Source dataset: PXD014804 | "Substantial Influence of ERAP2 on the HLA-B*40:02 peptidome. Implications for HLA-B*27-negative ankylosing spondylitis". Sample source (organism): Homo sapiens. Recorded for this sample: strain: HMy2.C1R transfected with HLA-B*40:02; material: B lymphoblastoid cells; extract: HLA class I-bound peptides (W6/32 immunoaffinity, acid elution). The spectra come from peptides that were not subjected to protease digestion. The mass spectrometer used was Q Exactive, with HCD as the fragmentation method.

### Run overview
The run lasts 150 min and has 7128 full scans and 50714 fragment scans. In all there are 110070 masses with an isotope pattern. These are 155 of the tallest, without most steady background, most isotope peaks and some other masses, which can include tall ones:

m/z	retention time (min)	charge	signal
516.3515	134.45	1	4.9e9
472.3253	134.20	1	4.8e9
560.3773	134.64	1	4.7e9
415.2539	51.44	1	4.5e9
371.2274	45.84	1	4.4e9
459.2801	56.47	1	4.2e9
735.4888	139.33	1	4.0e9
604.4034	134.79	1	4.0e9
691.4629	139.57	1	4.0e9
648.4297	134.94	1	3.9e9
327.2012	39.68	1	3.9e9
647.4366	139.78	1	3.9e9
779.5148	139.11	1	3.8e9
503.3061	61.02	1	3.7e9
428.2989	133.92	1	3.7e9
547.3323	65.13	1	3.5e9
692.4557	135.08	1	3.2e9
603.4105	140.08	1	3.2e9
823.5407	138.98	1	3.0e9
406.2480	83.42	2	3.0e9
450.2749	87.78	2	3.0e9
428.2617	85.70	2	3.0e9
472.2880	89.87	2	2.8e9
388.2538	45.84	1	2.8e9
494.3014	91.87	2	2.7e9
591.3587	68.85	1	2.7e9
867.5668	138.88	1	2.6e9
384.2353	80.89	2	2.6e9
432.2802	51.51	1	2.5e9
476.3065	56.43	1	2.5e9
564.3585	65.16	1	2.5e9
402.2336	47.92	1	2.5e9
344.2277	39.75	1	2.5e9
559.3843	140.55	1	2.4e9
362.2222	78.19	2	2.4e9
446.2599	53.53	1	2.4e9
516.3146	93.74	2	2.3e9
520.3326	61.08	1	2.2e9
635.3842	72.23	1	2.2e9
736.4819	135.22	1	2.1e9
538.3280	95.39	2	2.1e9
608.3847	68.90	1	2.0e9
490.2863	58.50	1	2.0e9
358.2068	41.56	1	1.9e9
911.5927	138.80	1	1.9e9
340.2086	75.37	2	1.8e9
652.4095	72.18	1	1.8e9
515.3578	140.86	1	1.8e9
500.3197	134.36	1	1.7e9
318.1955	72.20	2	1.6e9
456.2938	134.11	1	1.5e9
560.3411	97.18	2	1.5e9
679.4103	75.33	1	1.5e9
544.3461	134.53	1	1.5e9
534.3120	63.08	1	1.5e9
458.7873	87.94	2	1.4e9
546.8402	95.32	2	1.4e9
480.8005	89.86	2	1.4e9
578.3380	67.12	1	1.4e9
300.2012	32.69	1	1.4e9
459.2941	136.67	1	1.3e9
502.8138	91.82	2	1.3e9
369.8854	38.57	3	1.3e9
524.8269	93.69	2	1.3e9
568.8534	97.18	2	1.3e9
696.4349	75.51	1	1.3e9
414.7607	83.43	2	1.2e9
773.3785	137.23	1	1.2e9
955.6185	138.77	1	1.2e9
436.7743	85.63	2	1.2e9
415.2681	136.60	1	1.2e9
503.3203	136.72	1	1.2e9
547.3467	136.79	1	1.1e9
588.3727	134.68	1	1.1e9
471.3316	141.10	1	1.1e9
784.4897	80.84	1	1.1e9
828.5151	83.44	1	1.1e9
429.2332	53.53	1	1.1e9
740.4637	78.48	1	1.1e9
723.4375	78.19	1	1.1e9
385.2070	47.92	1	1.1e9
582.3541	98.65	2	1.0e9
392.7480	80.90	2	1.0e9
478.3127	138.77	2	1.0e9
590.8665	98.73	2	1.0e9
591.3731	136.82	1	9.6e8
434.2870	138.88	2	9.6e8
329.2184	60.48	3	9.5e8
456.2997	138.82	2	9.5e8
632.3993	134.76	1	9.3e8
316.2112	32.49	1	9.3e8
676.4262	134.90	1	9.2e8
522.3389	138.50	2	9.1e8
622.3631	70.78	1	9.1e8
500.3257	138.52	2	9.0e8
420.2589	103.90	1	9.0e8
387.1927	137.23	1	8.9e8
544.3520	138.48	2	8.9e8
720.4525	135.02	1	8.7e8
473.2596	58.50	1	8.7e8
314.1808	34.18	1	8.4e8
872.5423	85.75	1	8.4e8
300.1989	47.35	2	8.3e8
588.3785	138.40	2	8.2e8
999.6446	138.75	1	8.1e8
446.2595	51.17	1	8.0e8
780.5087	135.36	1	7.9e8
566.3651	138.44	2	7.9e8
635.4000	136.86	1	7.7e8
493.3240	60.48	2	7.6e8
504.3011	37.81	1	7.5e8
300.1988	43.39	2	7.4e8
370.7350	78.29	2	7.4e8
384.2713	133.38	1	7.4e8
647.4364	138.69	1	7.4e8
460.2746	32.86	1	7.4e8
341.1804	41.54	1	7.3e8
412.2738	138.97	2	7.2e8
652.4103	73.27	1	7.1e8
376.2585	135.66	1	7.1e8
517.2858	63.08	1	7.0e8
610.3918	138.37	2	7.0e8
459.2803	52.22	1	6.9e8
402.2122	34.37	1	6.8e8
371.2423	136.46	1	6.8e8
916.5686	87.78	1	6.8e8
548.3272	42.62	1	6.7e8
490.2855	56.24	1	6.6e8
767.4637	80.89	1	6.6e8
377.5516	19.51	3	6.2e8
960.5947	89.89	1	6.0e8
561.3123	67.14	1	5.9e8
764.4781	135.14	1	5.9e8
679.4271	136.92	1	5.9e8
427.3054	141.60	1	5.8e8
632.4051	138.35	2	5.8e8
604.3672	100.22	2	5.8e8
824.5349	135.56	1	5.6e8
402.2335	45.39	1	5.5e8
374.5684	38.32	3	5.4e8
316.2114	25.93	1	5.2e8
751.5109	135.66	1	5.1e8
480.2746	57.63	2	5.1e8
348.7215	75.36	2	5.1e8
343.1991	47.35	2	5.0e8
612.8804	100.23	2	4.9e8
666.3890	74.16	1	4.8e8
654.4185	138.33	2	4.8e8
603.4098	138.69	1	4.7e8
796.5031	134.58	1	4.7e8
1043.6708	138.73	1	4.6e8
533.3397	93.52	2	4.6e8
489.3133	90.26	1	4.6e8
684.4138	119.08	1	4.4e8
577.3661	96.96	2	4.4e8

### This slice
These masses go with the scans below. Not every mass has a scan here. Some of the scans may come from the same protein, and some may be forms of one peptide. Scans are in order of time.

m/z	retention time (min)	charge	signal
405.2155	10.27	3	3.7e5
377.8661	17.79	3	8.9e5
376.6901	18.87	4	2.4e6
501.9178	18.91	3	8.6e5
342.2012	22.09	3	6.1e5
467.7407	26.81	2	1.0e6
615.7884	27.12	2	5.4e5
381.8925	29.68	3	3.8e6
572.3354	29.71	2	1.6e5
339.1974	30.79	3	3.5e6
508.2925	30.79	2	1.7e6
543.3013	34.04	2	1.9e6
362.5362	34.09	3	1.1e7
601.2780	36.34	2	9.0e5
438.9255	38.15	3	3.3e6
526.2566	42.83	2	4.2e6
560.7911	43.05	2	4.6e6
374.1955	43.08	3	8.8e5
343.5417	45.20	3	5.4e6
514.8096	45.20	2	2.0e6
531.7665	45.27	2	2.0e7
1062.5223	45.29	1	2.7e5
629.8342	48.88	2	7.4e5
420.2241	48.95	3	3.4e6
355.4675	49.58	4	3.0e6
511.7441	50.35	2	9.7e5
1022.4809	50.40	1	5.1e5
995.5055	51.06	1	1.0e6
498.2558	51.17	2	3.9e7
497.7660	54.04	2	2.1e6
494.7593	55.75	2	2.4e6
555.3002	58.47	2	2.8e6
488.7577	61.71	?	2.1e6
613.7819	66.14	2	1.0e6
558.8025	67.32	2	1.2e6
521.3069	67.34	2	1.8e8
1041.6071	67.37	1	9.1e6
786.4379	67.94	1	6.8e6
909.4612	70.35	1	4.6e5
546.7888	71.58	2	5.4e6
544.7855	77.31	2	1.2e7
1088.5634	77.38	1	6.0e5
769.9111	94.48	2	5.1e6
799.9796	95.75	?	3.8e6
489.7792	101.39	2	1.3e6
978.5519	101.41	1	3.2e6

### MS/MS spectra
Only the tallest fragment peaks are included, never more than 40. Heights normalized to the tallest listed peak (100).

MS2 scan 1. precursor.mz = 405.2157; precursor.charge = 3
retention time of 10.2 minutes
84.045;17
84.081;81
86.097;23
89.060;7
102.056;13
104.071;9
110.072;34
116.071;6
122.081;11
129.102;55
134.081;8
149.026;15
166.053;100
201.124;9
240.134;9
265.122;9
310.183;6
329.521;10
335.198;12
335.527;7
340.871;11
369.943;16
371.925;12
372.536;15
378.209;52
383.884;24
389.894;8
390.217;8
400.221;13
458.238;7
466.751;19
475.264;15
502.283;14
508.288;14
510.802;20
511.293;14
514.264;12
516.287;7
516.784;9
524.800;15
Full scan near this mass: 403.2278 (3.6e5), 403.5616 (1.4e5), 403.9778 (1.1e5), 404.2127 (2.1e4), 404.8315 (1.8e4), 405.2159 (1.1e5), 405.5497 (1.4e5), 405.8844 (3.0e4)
Proposed sequence: KEIHKAQNVM(+15.99) [90%]
Fragment matches: y1 (166.053) | y2 (265.122) | b4 (508.288) | b8 2+ (475.264) | b9 2+ (524.800) | y2-CH4SO (201.124) | y5-CH4SO (514.264) | b2-H2O (240.134) | b5-NH3 2+ (310.183) | b8-NH3 2+ (466.751) | b9-NH3 2+ (516.287) | parent-CH4SO 3+ (383.884) | imm. E-H2O (84.045) | imm. K-NH3 (84.081) | imm. L/I (86.097) | imm. E (102.056) | imm. H (110.072) | b9-NH3 2+ M+1 (516.784)

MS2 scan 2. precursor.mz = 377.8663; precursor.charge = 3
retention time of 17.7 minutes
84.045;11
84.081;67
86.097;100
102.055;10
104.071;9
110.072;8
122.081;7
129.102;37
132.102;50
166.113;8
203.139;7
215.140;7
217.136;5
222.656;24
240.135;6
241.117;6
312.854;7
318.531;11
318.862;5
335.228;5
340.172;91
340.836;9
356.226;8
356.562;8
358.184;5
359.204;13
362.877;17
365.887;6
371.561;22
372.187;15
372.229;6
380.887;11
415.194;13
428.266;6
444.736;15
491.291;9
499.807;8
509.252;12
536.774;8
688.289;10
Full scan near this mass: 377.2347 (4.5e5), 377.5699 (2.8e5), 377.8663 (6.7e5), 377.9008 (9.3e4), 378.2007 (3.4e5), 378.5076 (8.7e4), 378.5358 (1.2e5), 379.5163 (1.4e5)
Proposed sequence: REEASDRRL [85%]
Fragment matches: y1 (132.102) | y3 2+ (222.656) | y6 2+ (359.204) | b3 (415.194) | b6 (688.289) | imm. E-H2O (84.045) | imm. L/I (86.097) | imm. E (102.055)

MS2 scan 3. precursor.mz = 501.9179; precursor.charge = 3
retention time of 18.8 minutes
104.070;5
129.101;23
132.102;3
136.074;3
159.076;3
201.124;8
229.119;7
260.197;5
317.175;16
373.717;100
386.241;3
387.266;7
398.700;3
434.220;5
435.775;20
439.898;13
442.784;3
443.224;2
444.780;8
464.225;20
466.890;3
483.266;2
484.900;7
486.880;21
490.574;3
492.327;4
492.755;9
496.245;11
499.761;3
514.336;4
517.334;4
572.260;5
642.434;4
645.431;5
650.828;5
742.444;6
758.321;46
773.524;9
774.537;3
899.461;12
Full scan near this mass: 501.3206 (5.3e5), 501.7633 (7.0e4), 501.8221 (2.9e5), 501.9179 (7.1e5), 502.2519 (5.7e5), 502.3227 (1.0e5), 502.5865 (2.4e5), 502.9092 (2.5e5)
Proposed sequence: GEYRHDSRRNTL [90%]
Fragment matches: y1 (132.102) | y6 2+ (373.717) | y8 2+ (499.761) | y10 3+ (439.898) | b6 (758.321) | y10-NH3 2+ (650.828) | a2 (159.076) | parent-NH3 3+ (496.245) | internal-YRHD (572.260) | imm. Y (136.074)
Apparently also in the isolation window: VEKKSVAKL (2+, m/z 501.32): b2 (229.119) | y2 (260.197) | y5 (517.334) | y6 (645.431) | b7 (742.444) | y7 (773.524)

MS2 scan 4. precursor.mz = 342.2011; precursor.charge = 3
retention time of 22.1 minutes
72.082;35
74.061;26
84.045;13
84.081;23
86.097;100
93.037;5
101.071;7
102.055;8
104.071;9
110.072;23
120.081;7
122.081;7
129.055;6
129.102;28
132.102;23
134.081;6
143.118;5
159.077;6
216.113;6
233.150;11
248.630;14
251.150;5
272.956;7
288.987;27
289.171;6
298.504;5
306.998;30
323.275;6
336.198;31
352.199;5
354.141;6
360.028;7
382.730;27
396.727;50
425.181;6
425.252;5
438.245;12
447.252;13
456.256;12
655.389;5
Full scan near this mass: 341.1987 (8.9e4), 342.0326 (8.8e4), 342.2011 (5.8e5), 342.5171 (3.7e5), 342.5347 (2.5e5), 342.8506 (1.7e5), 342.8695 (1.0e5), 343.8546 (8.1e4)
Proposed sequence: GERKAIHTL [90%]
Fragment matches: y1 (132.102) | y2 (233.150) | b6 (655.389) | b7 2+ (396.727) | b8 2+ (447.252) | y3-H2O (352.199) | b8-H2O 2+ (438.245) | a2 (159.077) | parent-H2O 3+ (336.198) | internal-IH (251.150) | imm. T (74.061) | imm. E-H2O (84.045) | imm. K-NH3 (84.081) | imm. L/I (86.097) | imm. E (102.055) | imm. H (110.072)

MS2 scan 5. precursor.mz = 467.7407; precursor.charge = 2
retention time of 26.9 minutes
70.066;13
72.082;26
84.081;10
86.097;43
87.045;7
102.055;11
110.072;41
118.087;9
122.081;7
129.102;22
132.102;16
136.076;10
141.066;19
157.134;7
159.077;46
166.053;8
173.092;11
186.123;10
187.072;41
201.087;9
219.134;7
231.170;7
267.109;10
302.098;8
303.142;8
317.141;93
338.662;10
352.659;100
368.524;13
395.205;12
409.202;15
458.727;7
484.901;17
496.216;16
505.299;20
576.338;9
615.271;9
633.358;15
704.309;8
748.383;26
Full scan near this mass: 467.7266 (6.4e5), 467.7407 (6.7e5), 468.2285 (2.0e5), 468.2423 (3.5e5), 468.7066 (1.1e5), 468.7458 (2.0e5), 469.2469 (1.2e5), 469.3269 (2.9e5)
Proposed sequence: HESAAHAIV [98%]
Fragment matches: y1 (118.087) | y2 (231.170) | b2 (267.109) | b5 (496.216) | b6 2+ (317.141) | b7 (704.309) | b7 2+ (352.659) | b8 2+ (409.202) | internal-SA-H2O (141.066) | internal-SA (159.077) | imm. V (72.082) | imm. L/I (86.097) | imm. E (102.055) | imm. H (110.072)
Apparently also in the isolation window: GEDGAGKTSL (2+, m/z 467.73): y1 (132.102) | b2 (187.072) | y2 (219.134) | b3 (302.098) | y5 (505.299) | y6 (576.338) | b7 (615.271) | y7 (633.358) | y8 (748.383)

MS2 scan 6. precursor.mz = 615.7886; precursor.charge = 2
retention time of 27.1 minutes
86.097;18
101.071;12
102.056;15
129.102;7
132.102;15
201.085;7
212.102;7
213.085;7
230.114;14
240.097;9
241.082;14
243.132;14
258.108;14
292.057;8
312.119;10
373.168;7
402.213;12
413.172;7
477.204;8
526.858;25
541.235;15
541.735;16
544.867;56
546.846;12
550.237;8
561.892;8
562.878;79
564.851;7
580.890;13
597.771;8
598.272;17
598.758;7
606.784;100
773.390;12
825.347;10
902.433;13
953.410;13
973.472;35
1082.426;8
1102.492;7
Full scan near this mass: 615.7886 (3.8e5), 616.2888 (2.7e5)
Proposed sequence: QEAENRNQEL [99%]
Fragment matches: y1 (132.102) | y6 (773.390) | y7 (902.433) | y8 (973.472) | b2 (258.108) | b9 2+ (550.237) | y2-H2O (243.132) | b2-H2O (240.097) | b2-NH3 (241.082) | b3-NH3 (312.119) | b7-NH3 (825.347) | b8-NH3 (953.410) | b8-NH3 2+ (477.204) | b9-H2O 2+ (541.235) | a1 (101.071) | a2 (230.114) | parent-H2O 2+ (606.784) | internal-EA (201.085) | imm. L/I (86.097) | imm. E (102.056) | b9-H2O 2+ M+1 (541.735)

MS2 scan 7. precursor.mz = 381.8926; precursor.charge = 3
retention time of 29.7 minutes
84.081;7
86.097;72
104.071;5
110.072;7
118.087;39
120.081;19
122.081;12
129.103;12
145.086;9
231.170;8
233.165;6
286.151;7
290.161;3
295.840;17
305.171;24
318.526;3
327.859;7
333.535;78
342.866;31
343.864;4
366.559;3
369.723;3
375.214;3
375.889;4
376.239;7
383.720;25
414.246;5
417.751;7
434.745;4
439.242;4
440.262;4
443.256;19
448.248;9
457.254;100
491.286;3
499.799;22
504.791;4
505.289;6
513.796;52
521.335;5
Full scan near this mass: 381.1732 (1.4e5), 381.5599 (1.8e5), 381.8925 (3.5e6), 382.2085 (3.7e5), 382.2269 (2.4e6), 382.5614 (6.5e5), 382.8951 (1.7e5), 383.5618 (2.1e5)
Proposed sequence: REKKSHFIV [99%]
Fragment matches: y1 (118.087) | y2 (231.170) | b2 (286.151) | b3 (414.246) | b6 2+ (383.720) | b7 2+ (457.254) | b8 2+ (513.796) | b7-H2O 2+ (448.248) | b8-H2O 2+ (504.791) | parent-H2O 3+ (375.889) | imm. K-NH3 (84.081) | imm. L/I (86.097) | imm. H (110.072) | imm. F (120.081)

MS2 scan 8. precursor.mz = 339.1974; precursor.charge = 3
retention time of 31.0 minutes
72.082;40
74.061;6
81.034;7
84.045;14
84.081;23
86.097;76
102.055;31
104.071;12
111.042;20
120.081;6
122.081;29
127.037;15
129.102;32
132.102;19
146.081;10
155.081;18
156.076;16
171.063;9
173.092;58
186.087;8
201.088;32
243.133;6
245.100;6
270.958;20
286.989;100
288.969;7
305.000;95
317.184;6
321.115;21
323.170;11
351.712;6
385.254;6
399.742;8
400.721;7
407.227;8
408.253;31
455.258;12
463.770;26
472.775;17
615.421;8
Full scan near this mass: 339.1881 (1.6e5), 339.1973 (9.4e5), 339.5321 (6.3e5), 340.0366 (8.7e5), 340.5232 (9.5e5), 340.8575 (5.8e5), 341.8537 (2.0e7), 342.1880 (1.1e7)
Proposed sequence: AEAEKKVQL [99%]
Fragment matches: y1 (132.102) | y5 (615.421) | y7 2+ (408.253) | y8 2+ (472.775) | b2 (201.088) | y2-NH3 (243.133) | y7-NH3 2+ (399.742) | y8-H2O 2+ (463.770) | a2 (173.092) | imm. V (72.082) | imm. E-H2O (84.045) | imm. K-NH3 (84.081) | imm. L/I (86.097) | imm. E (102.055)

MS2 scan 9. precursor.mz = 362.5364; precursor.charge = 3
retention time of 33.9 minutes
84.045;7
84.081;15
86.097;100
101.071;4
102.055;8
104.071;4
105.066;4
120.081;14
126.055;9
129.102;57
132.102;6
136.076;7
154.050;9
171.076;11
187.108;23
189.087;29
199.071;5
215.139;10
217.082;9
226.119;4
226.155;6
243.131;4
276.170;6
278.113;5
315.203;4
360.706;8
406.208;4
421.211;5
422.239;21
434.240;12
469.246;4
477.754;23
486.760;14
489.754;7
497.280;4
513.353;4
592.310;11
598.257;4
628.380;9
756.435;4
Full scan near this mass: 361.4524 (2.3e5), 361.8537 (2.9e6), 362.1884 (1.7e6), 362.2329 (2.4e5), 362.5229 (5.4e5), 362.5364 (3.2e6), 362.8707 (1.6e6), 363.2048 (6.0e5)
Proposed sequence: IESQDRPKL [99%]
Fragment matches: y1 (132.102) | y4 (513.353) | y5 (628.380) | y6 (756.435) | y7 2+ (422.239) | y8 2+ (486.760) | b2 (243.131) | b8 2+ (477.754) | b8-NH3 2+ (469.246) | a2 (215.139) | internal-ES-CO (189.087) | internal-ES-H2O (199.071) | internal-ES (217.082) | internal-PK (226.155) | internal-DRPK (497.280) | imm. E-H2O (84.045) | imm. K-NH3 (84.081) | imm. L/I (86.097) | imm. Q (101.071) | imm. E (102.055)

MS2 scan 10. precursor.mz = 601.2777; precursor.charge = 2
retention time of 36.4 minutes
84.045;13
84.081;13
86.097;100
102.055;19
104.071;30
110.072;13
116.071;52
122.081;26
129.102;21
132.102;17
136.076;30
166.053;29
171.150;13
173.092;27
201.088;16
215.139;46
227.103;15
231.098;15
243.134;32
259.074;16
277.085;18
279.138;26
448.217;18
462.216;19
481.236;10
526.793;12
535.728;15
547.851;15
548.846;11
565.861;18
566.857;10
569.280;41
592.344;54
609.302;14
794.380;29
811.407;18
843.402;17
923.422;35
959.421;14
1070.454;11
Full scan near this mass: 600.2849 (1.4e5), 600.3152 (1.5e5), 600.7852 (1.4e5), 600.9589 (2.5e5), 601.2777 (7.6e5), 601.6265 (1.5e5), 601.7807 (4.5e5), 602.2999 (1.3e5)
Proposed sequence: IETHQGQEM(+15.99)L [99%]
Fragment matches: y1 (132.102) | y2 (279.138) | y8 (959.421) | b2 (243.134) | b4 (481.236) | b5 (609.302) | b7 (794.380) | b8 (923.422) | b8 2+ (462.216) | b9 (1070.454) | b9 2+ (535.728) | a2 (215.139) | parent-CH4SO 2+ (569.280) | internal-ET (231.098) | internal-EM(+15.99)-H2O (259.074) | internal-EM(+15.99) (277.085) | imm. E-H2O (84.045) | imm. L/I (86.097) | imm. E (102.055) | imm. H (110.072)

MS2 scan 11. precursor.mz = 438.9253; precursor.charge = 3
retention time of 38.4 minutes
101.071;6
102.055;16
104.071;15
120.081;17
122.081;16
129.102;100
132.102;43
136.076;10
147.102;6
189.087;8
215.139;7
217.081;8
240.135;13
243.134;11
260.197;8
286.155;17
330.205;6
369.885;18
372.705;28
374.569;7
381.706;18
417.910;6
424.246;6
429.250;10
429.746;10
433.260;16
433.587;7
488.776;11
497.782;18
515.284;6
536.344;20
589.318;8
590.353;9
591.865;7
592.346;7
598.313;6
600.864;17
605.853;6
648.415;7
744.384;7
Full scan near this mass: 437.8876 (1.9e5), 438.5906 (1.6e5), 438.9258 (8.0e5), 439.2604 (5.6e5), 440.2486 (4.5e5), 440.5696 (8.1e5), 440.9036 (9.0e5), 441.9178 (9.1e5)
Proposed sequence: NEKLLKEKEAL [80%]; or NEKLKAELEKL [5%]
Fragment matches (first sequence): y1 (132.102) | y5 (589.318) | y9 2+ (536.344) | y10 2+ (600.864) | b10 2+ (592.346) | y5-H2O 2+ (286.155) | y10-H2O 2+ (591.865) | internal-KEKE (515.284) | imm. E (102.055)

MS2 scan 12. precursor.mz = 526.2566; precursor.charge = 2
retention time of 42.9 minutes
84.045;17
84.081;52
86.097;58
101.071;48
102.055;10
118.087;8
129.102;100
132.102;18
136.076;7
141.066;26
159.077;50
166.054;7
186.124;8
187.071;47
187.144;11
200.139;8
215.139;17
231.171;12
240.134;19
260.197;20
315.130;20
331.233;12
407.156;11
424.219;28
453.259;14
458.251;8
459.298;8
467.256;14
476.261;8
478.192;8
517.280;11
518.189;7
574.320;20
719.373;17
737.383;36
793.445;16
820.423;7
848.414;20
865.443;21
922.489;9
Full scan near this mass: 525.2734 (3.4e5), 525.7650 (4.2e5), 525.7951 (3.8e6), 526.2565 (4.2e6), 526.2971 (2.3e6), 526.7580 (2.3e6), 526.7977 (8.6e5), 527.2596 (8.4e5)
Proposed sequence: GEQYDQAKL [99%]
Fragment matches: y1 (132.102) | y2 (260.197) | y3 (331.233) | y4 (459.298) | y5 (574.320) | y6 (737.383) | y7 (865.443) | b2 (187.071) | b3 (315.130) | b4 (478.192) | y6-H2O (719.373) | y7-NH3 (848.414) | y7-H2O 2+ (424.219) | a2 (159.077) | internal-AK (200.139) | internal-QYD (407.156) | imm. E-H2O (84.045) | imm. K-NH3 (84.081) | imm. L/I (86.097) | imm. Q (101.071) | imm. E (102.055) | imm. Y (136.076)

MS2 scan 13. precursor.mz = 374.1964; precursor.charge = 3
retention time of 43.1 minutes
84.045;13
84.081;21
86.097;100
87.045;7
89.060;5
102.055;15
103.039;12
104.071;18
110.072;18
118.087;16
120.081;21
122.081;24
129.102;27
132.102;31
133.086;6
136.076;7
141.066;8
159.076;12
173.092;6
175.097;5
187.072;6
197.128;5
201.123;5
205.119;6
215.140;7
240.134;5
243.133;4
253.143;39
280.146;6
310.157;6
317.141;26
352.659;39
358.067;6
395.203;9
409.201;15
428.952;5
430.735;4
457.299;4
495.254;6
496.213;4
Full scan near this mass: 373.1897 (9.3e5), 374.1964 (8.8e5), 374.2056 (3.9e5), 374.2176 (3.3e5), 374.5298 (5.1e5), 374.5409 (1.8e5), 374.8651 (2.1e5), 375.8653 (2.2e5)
Against scan 5, the neutral mass is about 186.10 Da heavier. Shared peaks include scan 5's b5, b6 2+, b7 2+, b8 2+ and y1.
Proposed sequence: HESAAHAIVSV [99%]
Fragment matches: y1 (118.087) | y2 (205.119) | b5 (496.213) | b6 2+ (317.141) | b7 2+ (352.659) | b8 2+ (409.201) | imm. E-H2O (84.045) | imm. L/I (86.097) | imm. E (102.055) | imm. H (110.072)

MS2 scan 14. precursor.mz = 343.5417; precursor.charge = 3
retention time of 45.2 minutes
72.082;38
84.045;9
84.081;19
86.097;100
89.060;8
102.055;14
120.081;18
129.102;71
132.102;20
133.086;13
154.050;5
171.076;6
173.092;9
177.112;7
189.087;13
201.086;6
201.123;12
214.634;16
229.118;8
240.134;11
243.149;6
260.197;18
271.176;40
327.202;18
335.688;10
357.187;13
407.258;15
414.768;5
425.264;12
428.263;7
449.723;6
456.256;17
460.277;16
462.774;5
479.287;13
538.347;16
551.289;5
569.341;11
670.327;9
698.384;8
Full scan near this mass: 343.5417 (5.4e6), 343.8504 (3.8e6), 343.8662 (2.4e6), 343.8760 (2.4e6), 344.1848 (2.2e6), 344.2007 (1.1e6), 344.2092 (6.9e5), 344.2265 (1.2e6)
Proposed sequence: AERVLAEKL [99%]
Fragment matches: y1 (132.102) | y2 (260.197) | y4 (460.277) | y7 2+ (414.768) | y8 2+ (479.287) | b2 (201.086) | b3 (357.187) | b4 (456.256) | b5 (569.341) | a2 (173.092) | a4 (428.263) | imm. V (72.082) | imm. E-H2O (84.045) | imm. K-NH3 (84.081) | imm. L/I (86.097) | imm. E (102.055)

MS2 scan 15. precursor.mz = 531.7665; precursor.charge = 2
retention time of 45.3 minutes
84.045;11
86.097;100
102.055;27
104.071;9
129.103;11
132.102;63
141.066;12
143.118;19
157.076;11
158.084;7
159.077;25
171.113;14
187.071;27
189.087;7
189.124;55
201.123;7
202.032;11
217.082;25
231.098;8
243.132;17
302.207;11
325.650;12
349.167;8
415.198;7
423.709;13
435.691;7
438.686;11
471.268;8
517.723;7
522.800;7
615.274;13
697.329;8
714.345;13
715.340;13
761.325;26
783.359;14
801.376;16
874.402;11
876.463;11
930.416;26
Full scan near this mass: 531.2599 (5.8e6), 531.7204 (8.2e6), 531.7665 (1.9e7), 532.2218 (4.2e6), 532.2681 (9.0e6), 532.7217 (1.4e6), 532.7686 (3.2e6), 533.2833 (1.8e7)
Proposed sequence: GENKM(+15.99)GQLGL [90%]
Fragment matches: y1 (132.102) | y2 (189.124) | y3 (302.207) | y8 (876.463) | b2 (187.071) | b7 (761.325) | b8 (874.402) | y2-H2O (171.113) | b7-CH4SO (697.329) | a2 (159.077) | imm. E-H2O (84.045) | imm. L/I (86.097) | imm. E (102.055)

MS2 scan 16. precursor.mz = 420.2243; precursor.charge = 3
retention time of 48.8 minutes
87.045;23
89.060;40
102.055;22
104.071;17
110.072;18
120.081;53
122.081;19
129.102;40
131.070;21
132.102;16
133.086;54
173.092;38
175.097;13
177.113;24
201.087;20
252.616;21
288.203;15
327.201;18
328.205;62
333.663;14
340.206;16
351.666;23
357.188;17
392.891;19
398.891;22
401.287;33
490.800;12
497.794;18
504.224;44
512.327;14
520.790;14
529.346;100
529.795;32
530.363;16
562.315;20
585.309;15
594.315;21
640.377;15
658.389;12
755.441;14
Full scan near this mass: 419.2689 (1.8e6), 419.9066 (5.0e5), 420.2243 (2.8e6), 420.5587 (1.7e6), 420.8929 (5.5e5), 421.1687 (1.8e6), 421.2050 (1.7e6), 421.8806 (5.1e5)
Proposed sequence: AERM(+15.99)PEQIRL [99%]
Fragment matches: y1 (132.102) | y2 (288.203) | y3 (401.287) | y4 (529.346) | y5 (658.389) | y6 (755.441) | y8 2+ (529.795) | y9 2+ (594.315) | b2 (201.087) | b3 (357.188) | b4 (504.224) | b4 2+ (252.616) | y5-H2O (640.377) | y8-CH4SO 2+ (497.794) | y8-H2O 2+ (520.790) | y9-CH4SO 2+ (562.315) | y9-H2O 2+ (585.309) | a2 (173.092) | parent-CH4SO 3+ (398.891) | imm. E (102.055)

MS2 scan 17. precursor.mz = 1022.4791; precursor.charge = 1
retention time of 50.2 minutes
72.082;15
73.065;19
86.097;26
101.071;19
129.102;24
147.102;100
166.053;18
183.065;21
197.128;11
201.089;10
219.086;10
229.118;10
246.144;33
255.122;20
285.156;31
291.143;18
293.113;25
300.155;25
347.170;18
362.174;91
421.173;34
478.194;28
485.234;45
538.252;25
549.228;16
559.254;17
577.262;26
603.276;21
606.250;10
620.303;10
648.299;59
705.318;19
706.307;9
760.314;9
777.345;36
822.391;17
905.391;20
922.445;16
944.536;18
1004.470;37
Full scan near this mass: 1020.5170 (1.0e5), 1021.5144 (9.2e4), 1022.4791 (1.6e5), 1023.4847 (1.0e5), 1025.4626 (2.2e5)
Proposed sequence: AEVGQYEQV [99%]
Fragment matches: y2 (246.144) | y4 (538.252) | y7 (822.391) | b2 (201.089) | b3 (300.155) | b5 (485.234) | b6 (648.299) | b7 (777.345) | b8 (905.391) | y6-H2O (705.318) | y6-NH3 (706.307) | b7-NH3 (760.314) | a6 (620.303) | parent-H2O (1004.470) | internal-VGQ (285.156) | internal-QYE (421.173) | internal-GQYE (478.194) | internal-QYEQ (549.228) | imm. V (72.082) | imm. Q (101.071)

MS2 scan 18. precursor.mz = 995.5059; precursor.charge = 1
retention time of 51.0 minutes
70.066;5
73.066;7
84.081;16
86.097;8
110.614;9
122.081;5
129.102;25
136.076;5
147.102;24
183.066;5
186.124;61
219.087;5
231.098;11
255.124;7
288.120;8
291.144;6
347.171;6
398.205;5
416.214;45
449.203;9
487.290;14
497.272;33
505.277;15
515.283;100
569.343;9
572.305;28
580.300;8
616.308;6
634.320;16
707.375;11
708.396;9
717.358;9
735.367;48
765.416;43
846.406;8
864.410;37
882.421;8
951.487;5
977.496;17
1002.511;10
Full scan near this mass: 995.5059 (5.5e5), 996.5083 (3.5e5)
Proposed sequence: TEGKVGYEL [99%]
Fragment matches: y5 (580.300) | y6 (708.396) | y7 (765.416) | b2 (231.098) | b3 (288.120) | b4 (416.214) | b5 (515.283) | b6 (572.305) | b7 (735.367) | b8 (864.410) | b4-H2O (398.205) | b5-H2O (497.272) | b7-H2O (717.358) | b8-H2O (846.406) | a5 (487.290) | a7 (707.375) | parent-H2O (977.496) | internal-GK (186.124) | internal-VGYE (449.203) | imm. K-NH3 (84.081) | imm. L/I (86.097) | imm. Y (136.076)

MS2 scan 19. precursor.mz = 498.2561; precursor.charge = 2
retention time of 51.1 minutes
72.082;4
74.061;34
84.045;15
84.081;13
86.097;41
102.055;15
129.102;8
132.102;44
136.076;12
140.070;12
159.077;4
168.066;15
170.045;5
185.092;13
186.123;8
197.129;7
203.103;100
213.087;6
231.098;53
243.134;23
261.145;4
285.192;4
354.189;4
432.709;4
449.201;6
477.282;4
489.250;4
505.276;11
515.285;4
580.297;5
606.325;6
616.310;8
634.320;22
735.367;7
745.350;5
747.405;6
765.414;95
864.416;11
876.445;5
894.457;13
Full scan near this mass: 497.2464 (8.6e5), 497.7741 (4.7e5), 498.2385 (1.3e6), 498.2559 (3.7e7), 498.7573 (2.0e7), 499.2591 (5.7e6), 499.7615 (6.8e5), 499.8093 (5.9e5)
The same neutral mass as scan 18, in a different charge state and at about the same time. The peaks in common include that scan's b2, b5, b7, b8, y5 and y7.
Proposed sequence: TEGKVGYEL [99%]
Fragment matches: y1 (132.102) | y2 (261.145) | y5 (580.297) | y7 (765.414) | y8 (894.457) | b2 (231.098) | b5 (515.285) | b7 (735.367) | b8 (864.416) | b8 2+ (432.709) | y2-H2O (243.134) | y7-H2O (747.405) | y8-H2O (876.445) | b2-H2O (213.087) | a1 (74.061) | a2 (203.103) | parent-H2O 2+ (489.250) | internal-GK (186.123) | internal-GKV (285.192) | internal-VGYE (449.201) | imm. V (72.082) | imm. E-H2O (84.045) | imm. K-NH3 (84.081) | imm. L/I (86.097) | imm. E (102.055) | imm. Y (136.076)

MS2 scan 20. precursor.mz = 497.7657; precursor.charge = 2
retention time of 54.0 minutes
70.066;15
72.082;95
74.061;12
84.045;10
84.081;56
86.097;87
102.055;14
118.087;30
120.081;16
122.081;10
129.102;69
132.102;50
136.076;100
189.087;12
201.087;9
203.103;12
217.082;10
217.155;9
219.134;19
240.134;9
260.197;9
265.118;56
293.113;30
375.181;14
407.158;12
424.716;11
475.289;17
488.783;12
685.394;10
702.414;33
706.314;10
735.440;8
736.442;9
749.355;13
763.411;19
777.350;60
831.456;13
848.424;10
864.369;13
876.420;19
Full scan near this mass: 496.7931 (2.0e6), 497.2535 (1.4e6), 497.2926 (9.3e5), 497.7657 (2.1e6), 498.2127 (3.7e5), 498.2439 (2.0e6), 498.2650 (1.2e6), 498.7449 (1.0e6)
Proposed sequence: YENLTNKL [95%]
Fragment matches: y1 (132.102) | y2 (260.197) | y4 (475.289) | y6 (702.414) | y7 (831.456) | b2 (293.113) | b3 (407.158) | y6-NH3 (685.394) | a2 (265.118) | imm. T (74.061) | imm. E-H2O (84.045) | imm. K-NH3 (84.081) | imm. L/I (86.097) | imm. E (102.055) | imm. Y (136.076)

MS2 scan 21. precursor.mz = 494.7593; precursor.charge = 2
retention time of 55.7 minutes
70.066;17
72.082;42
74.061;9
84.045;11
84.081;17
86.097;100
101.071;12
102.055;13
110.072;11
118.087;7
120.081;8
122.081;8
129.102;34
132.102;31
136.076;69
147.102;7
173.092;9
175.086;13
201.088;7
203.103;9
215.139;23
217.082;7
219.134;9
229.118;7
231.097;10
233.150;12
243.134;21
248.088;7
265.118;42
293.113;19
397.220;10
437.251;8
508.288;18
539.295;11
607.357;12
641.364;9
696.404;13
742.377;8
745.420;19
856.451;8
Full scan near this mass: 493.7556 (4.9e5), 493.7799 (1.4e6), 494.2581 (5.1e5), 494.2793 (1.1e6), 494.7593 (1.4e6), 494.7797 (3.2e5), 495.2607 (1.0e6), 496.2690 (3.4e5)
Proposed sequence: YESLVHAVA [85%]
Fragment matches: y4 (397.220) | y7 (696.404) | b2 (293.113) | a2 (265.118) | internal-ES (217.082) | internal-SLVH (437.251) | imm. V (72.082) | imm. E-H2O (84.045) | imm. L/I (86.097) | imm. E (102.055) | imm. H (110.072) | imm. Y (136.076)

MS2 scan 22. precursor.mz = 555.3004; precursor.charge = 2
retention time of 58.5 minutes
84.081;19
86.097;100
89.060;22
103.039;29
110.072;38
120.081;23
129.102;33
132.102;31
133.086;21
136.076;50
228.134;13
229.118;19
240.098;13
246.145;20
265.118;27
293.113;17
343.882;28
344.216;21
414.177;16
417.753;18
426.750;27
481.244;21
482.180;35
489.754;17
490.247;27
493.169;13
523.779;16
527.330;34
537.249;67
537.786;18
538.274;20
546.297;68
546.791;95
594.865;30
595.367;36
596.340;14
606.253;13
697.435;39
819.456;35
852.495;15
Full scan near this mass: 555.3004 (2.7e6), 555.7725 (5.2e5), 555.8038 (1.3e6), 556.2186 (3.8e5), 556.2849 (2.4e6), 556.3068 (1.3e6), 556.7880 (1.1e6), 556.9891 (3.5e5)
Proposed sequence: QEHDLKLNL [90%]
Fragment matches: y1 (132.102) | y2 (246.145) | y7 (852.495) | y7 2+ (426.750) | b8 2+ (489.754) | y2-H2O (228.134) | y2-NH3 (229.118) | b2-H2O (240.098) | b4-NH3 (493.169) | b5-NH3 (606.253) | b8-NH3 2+ (481.244) | parent-H2O 2+ (546.297) | parent-NH3 2+ (546.791) | imm. K-NH3 (84.081) | imm. L/I (86.097) | imm. H (110.072)

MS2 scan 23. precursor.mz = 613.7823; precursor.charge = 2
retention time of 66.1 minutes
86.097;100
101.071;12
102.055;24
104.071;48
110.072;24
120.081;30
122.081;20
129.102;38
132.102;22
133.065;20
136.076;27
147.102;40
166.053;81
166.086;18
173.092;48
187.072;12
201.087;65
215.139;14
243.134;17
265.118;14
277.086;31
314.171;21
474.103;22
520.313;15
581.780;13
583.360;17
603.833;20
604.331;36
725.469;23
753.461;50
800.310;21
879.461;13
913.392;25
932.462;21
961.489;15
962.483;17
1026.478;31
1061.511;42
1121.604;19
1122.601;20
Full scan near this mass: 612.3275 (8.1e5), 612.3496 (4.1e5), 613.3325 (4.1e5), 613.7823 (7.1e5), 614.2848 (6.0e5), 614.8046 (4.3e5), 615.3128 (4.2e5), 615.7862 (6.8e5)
Proposed sequence: AELLQVDYEM(+15.99) [98%]
Fragment matches: y1 (166.053) | y6 (800.310) | y7 (913.392) | y8 (1026.478) | b2 (201.087) | b3 (314.171) | b8 (932.462) | b9 (1061.511) | y2-H2O (277.086) | y8-CH4SO (962.483) | a2 (173.092) | parent-CH4SO 2+ (581.780) | internal-EL-CO (215.139) | internal-EL (243.134) | imm. L/I (86.097) | imm. Q (101.071) | imm. E (102.055) | imm. Y (136.076)

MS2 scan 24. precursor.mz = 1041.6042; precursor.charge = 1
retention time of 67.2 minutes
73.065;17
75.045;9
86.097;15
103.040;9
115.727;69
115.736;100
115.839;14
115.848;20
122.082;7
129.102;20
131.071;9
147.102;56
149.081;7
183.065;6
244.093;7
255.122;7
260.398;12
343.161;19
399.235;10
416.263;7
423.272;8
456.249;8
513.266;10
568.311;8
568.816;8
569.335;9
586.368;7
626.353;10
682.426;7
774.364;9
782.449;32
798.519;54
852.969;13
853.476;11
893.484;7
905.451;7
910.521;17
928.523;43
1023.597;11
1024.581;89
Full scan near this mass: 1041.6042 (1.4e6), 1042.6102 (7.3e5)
Proposed sequence: NEVIGIRQL [98%]
Fragment matches: y3 (416.263) | y5 (586.368) | y7 (798.519) | b2 (244.093) | b3 (343.161) | b4 (456.249) | b5 (513.266) | b6 (626.353) | b7 (782.449) | b8 (910.521) | y5-NH3 (569.335) | y6-NH3 (682.426) | b8-NH3 (893.484) | parent-H2O (1023.597) | parent-NH3 (1024.581) | imm. L/I (86.097)

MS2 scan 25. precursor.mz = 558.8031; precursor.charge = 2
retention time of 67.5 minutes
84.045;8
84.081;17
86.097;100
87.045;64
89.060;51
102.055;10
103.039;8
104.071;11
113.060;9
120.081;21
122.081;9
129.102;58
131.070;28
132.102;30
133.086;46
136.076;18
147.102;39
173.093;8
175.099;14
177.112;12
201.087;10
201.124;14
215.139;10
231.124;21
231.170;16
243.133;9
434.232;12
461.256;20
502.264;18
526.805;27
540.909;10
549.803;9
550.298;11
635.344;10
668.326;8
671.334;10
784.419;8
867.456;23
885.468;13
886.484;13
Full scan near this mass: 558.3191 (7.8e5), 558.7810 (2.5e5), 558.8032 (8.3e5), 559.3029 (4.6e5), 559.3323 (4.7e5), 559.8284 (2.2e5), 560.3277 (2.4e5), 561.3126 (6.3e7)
Proposed sequence: (-17.03)-QEKIDKLM(+15.99)I [45%]
Fragment matches: y1 (132.102) | y5 (635.344) | y2-CH4SO (215.139) | a1 (84.045) | parent-CH4SO 2+ (526.805) | parent-H2O 2+ (549.803) | parent-NH3 2+ (550.298) | imm. K-NH3 (84.081) | imm. L/I (86.097) | imm. E (102.055)

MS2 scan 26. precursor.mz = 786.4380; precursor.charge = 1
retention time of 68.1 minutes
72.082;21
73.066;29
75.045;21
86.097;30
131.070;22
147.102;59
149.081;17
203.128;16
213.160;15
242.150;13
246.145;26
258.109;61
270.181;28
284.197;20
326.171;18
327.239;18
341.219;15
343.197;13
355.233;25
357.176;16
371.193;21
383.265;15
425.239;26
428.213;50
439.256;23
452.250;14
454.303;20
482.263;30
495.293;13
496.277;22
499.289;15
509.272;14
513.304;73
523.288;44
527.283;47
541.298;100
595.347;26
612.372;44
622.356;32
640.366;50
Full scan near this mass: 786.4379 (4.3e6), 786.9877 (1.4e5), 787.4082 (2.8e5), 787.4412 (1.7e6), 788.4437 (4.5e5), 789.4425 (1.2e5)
Proposed sequence: GEALGLVGA [99%]
Fragment matches: y3 (246.145) | b3 (258.109) | b4 (371.193) | b5 (428.213) | b6 (541.298) | b7 (640.366) | y4-H2O (341.219) | b6-H2O (523.288) | b7-H2O (622.356) | a4 (343.197) | a6 (513.304) | a7 (612.372) | internal-ALG (242.150) | internal-GLV (270.181) | internal-LGL (284.197) | internal-ALGL (355.233) | internal-LGLV (383.265) | imm. V (72.082) | imm. L/I (86.097)

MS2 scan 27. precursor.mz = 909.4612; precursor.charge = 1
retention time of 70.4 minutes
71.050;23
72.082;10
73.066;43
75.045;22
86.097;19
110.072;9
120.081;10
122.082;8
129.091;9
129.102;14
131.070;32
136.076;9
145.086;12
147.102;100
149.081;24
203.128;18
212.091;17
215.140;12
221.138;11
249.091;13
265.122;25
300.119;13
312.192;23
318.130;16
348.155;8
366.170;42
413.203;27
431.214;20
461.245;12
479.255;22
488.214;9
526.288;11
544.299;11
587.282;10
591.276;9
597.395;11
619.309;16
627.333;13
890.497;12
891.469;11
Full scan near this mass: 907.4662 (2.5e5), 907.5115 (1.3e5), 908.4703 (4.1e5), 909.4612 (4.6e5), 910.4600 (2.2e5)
Proposed sequence: SETILTM(+15.99)V [99%]
Fragment matches: y2 (265.122) | y3 (366.170) | y4 (479.255) | b3 (318.130) | b4 (431.214) | b5 (544.299) | y4-H2O (461.245) | b4-H2O (413.203) | b5-H2O (526.288) | b6-H2O (627.333) | imm. V (72.082) | imm. L/I (86.097)

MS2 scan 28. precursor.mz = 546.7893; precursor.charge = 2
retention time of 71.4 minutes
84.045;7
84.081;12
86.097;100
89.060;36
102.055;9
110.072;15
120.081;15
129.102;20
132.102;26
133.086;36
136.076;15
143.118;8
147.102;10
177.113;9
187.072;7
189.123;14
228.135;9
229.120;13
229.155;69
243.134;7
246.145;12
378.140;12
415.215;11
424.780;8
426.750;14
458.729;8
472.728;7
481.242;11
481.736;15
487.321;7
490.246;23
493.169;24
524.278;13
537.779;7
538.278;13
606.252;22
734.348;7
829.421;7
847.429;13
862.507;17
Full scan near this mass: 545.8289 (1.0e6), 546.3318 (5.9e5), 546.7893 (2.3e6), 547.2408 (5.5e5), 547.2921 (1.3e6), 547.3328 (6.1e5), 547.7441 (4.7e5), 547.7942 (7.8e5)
Compared with scan 22, the neutral mass is about 17.02 Da lighter. The peaks in common include scan 22's y1, y2 and y7 2+. Moved by the same mass, divided by the ion's charge: that scan's b8 2+ to 481.242.
Proposed sequence: (-17.03)-QEHDLKLNL [99%]
Fragment matches: y1 (132.102) | y2 (246.145) | y4 (487.321) | y7 2+ (426.750) | b3 (378.140) | b4 (493.169) | b5 (606.252) | b6 (734.348) | b7 (847.429) | b8 2+ (481.242) | y2-H2O (228.135) | y2-NH3 (229.120) | b7-H2O (829.421) | b7-H2O 2+ (415.215) | b8-NH3 2+ (472.728) | a1 (84.045) | parent-H2O 2+ (537.779) | parent-NH3 2+ (538.278) | imm. K-NH3 (84.081) | imm. L/I (86.097) | imm. E (102.055) | imm. H (110.072)

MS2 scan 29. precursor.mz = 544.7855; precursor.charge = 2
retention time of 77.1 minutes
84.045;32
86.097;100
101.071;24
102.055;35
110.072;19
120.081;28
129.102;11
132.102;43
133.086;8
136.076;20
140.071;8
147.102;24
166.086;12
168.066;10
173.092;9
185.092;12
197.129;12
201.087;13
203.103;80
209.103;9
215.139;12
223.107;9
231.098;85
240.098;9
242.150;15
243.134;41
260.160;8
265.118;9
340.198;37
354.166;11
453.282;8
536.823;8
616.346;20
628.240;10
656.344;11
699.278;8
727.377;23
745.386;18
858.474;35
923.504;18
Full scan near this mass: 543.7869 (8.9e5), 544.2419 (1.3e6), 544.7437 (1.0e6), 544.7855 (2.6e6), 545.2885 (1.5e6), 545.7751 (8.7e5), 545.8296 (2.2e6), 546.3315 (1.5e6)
Proposed sequence: TELEYIHAL [99%]
Fragment matches: y1 (132.102) | y3 (340.198) | y4 (453.282) | y5 (616.346) | y6 (745.386) | y7 (858.474) | b2 (231.098) | y6-H2O (727.377) | a2 (203.103) | internal-HA (209.103) | internal-EL-CO (215.139) | internal-EL (243.134) | imm. E-H2O (84.045) | imm. L/I (86.097) | imm. E (102.055) | imm. H (110.072) | imm. Y (136.076)

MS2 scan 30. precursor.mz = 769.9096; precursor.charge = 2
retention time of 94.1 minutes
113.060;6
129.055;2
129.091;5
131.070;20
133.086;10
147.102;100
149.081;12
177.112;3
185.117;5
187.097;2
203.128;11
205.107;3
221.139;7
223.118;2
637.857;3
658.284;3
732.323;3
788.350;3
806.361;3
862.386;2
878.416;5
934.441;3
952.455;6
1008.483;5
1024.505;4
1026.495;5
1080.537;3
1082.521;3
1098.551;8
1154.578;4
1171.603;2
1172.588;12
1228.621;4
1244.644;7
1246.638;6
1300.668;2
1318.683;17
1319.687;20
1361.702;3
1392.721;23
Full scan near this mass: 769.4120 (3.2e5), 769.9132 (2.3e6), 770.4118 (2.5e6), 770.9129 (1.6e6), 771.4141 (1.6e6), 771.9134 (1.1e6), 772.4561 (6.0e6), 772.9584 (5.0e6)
Proposed sequence: not identified

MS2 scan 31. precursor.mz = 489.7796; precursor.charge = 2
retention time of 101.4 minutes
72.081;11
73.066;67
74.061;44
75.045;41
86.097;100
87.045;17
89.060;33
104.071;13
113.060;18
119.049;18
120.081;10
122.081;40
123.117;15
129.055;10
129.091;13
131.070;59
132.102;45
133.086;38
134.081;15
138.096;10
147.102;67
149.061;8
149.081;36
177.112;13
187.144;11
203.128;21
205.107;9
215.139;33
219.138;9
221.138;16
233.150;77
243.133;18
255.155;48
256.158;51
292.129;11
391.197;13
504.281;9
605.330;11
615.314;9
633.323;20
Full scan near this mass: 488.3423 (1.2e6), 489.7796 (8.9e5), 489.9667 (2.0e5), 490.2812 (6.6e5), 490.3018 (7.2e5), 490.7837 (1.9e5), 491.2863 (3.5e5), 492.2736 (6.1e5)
Proposed sequence: LESGFVITL [98%]
Fragment matches: y1 (132.102) | y2 (233.150) | b2 (243.133) | b6 (633.323) | b6-H2O (615.314) | a2 (215.139) | a6 (605.330) | internal-SGF (292.129) | internal-SGFV (391.197) | imm. V (72.081) | imm. T (74.061) | imm. L/I (86.097) | imm. F (120.081)

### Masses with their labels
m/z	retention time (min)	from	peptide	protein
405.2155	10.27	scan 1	KEIHKAQNVM(+15.99)	MX2
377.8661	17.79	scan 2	REEASDRRL	SCLT1
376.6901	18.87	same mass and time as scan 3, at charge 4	GEYRHDSRRNTL	ARCN1
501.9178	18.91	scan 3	GEYRHDSRRNTL	ARCN1
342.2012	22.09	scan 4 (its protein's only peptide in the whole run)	GERKAIHTL	TASOR2 (rests on one peptide)
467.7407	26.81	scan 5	HESAAHAIV	TIA1 (or a close relative)
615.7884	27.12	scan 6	QEAENRNQEL	TMF1
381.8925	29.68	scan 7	REKKSHFIV	AURKB
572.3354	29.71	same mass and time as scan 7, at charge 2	REKKSHFIV	AURKB
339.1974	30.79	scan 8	AEAEKKVQL	TMF1
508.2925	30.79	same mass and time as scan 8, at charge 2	AEAEKKVQL	TMF1
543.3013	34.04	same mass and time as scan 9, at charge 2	IESQDRPKL	DPP8
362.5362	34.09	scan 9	IESQDRPKL	DPP8
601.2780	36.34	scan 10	IETHQGQEM(+15.99)L	FAM111A
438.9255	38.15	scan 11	NEKLLKEKEAL (uncertain)	NIN, if the peptide is right
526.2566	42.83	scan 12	GEQYDQAKL	CNOT1
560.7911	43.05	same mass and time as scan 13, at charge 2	HESAAHAIVSV	TIA1 (or a close relative)
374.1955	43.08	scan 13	HESAAHAIVSV	TIA1 (or a close relative)
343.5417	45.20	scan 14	AERVLAEKL	PLEC
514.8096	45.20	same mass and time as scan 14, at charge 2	AERVLAEKL	PLEC
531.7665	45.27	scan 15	GENKM(+15.99)GQLGL	RCC2
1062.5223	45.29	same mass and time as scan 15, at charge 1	GENKM(+15.99)GQLGL	RCC2
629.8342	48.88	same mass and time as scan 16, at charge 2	AERM(+15.99)PEQIRL	CNOT1
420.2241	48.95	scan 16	AERM(+15.99)PEQIRL	CNOT1
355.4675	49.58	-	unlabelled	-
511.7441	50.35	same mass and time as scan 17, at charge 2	AEVGQYEQV	CNOT1
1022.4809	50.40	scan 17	AEVGQYEQV	CNOT1
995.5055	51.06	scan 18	TEGKVGYEL	PRPF31
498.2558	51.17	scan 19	TEGKVGYEL	PRPF31
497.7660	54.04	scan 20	YENLTNKL	NIN
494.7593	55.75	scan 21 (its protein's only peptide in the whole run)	YESLVHAVA	SLC25A17 (rests on one peptide)
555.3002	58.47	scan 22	QEHDLKLNL	CNOT1
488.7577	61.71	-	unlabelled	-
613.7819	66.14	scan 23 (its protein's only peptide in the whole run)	AELLQVDYEM(+15.99)	APC2 (rests on one peptide)
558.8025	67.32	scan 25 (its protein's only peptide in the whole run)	(-17.03)-QEKIDKLM(+15.99)I (only a guess)	ENO1, if the peptide is right (rests on one peptide)
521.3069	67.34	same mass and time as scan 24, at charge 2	NEVIGIRQL	PPP2R1B (or a close relative)
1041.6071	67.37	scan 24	NEVIGIRQL	PPP2R1B (or a close relative)
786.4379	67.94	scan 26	GEALGLVGA	MAGEA3 (or a close relative)
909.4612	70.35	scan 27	SETILTM(+15.99)V	CNOT1
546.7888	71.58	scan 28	(-17.03)-QEHDLKLNL	CNOT1
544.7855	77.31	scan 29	TELEYIHAL	EXOC4
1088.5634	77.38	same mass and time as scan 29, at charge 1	TELEYIHAL	EXOC4
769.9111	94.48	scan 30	unlabelled	-
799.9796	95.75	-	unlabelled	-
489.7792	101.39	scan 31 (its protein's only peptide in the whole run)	LESGFVITL	XRCC4 (rests on one peptide)
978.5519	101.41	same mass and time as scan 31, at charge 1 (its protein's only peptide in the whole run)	LESGFVITL	XRCC4 (rests on one peptide)

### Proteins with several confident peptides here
- Scans 5 and 13: 2 peptides of Cytotoxic granule associated RNA binding protein TIA1 (TIA1, P31483). These scans cover residues 259-269 of its 386 residues. Each could also come from a close relative.
- Scans 6 and 8: 2 peptides of TATA element modulatory factor (TMF1, P82094). These scans cover residues 508-516 and 751-760 of its 1093 residues.
- Scans 12, 16, 17, 22, 27 and 28: 5 peptides of CCR4-NOT transcription complex subunit 1 (CNOT1, A5YKK6). These scans cover residues 461-469, 549-557, 667-674, 1271-1279 and 1550-1559 of its 2376 residues.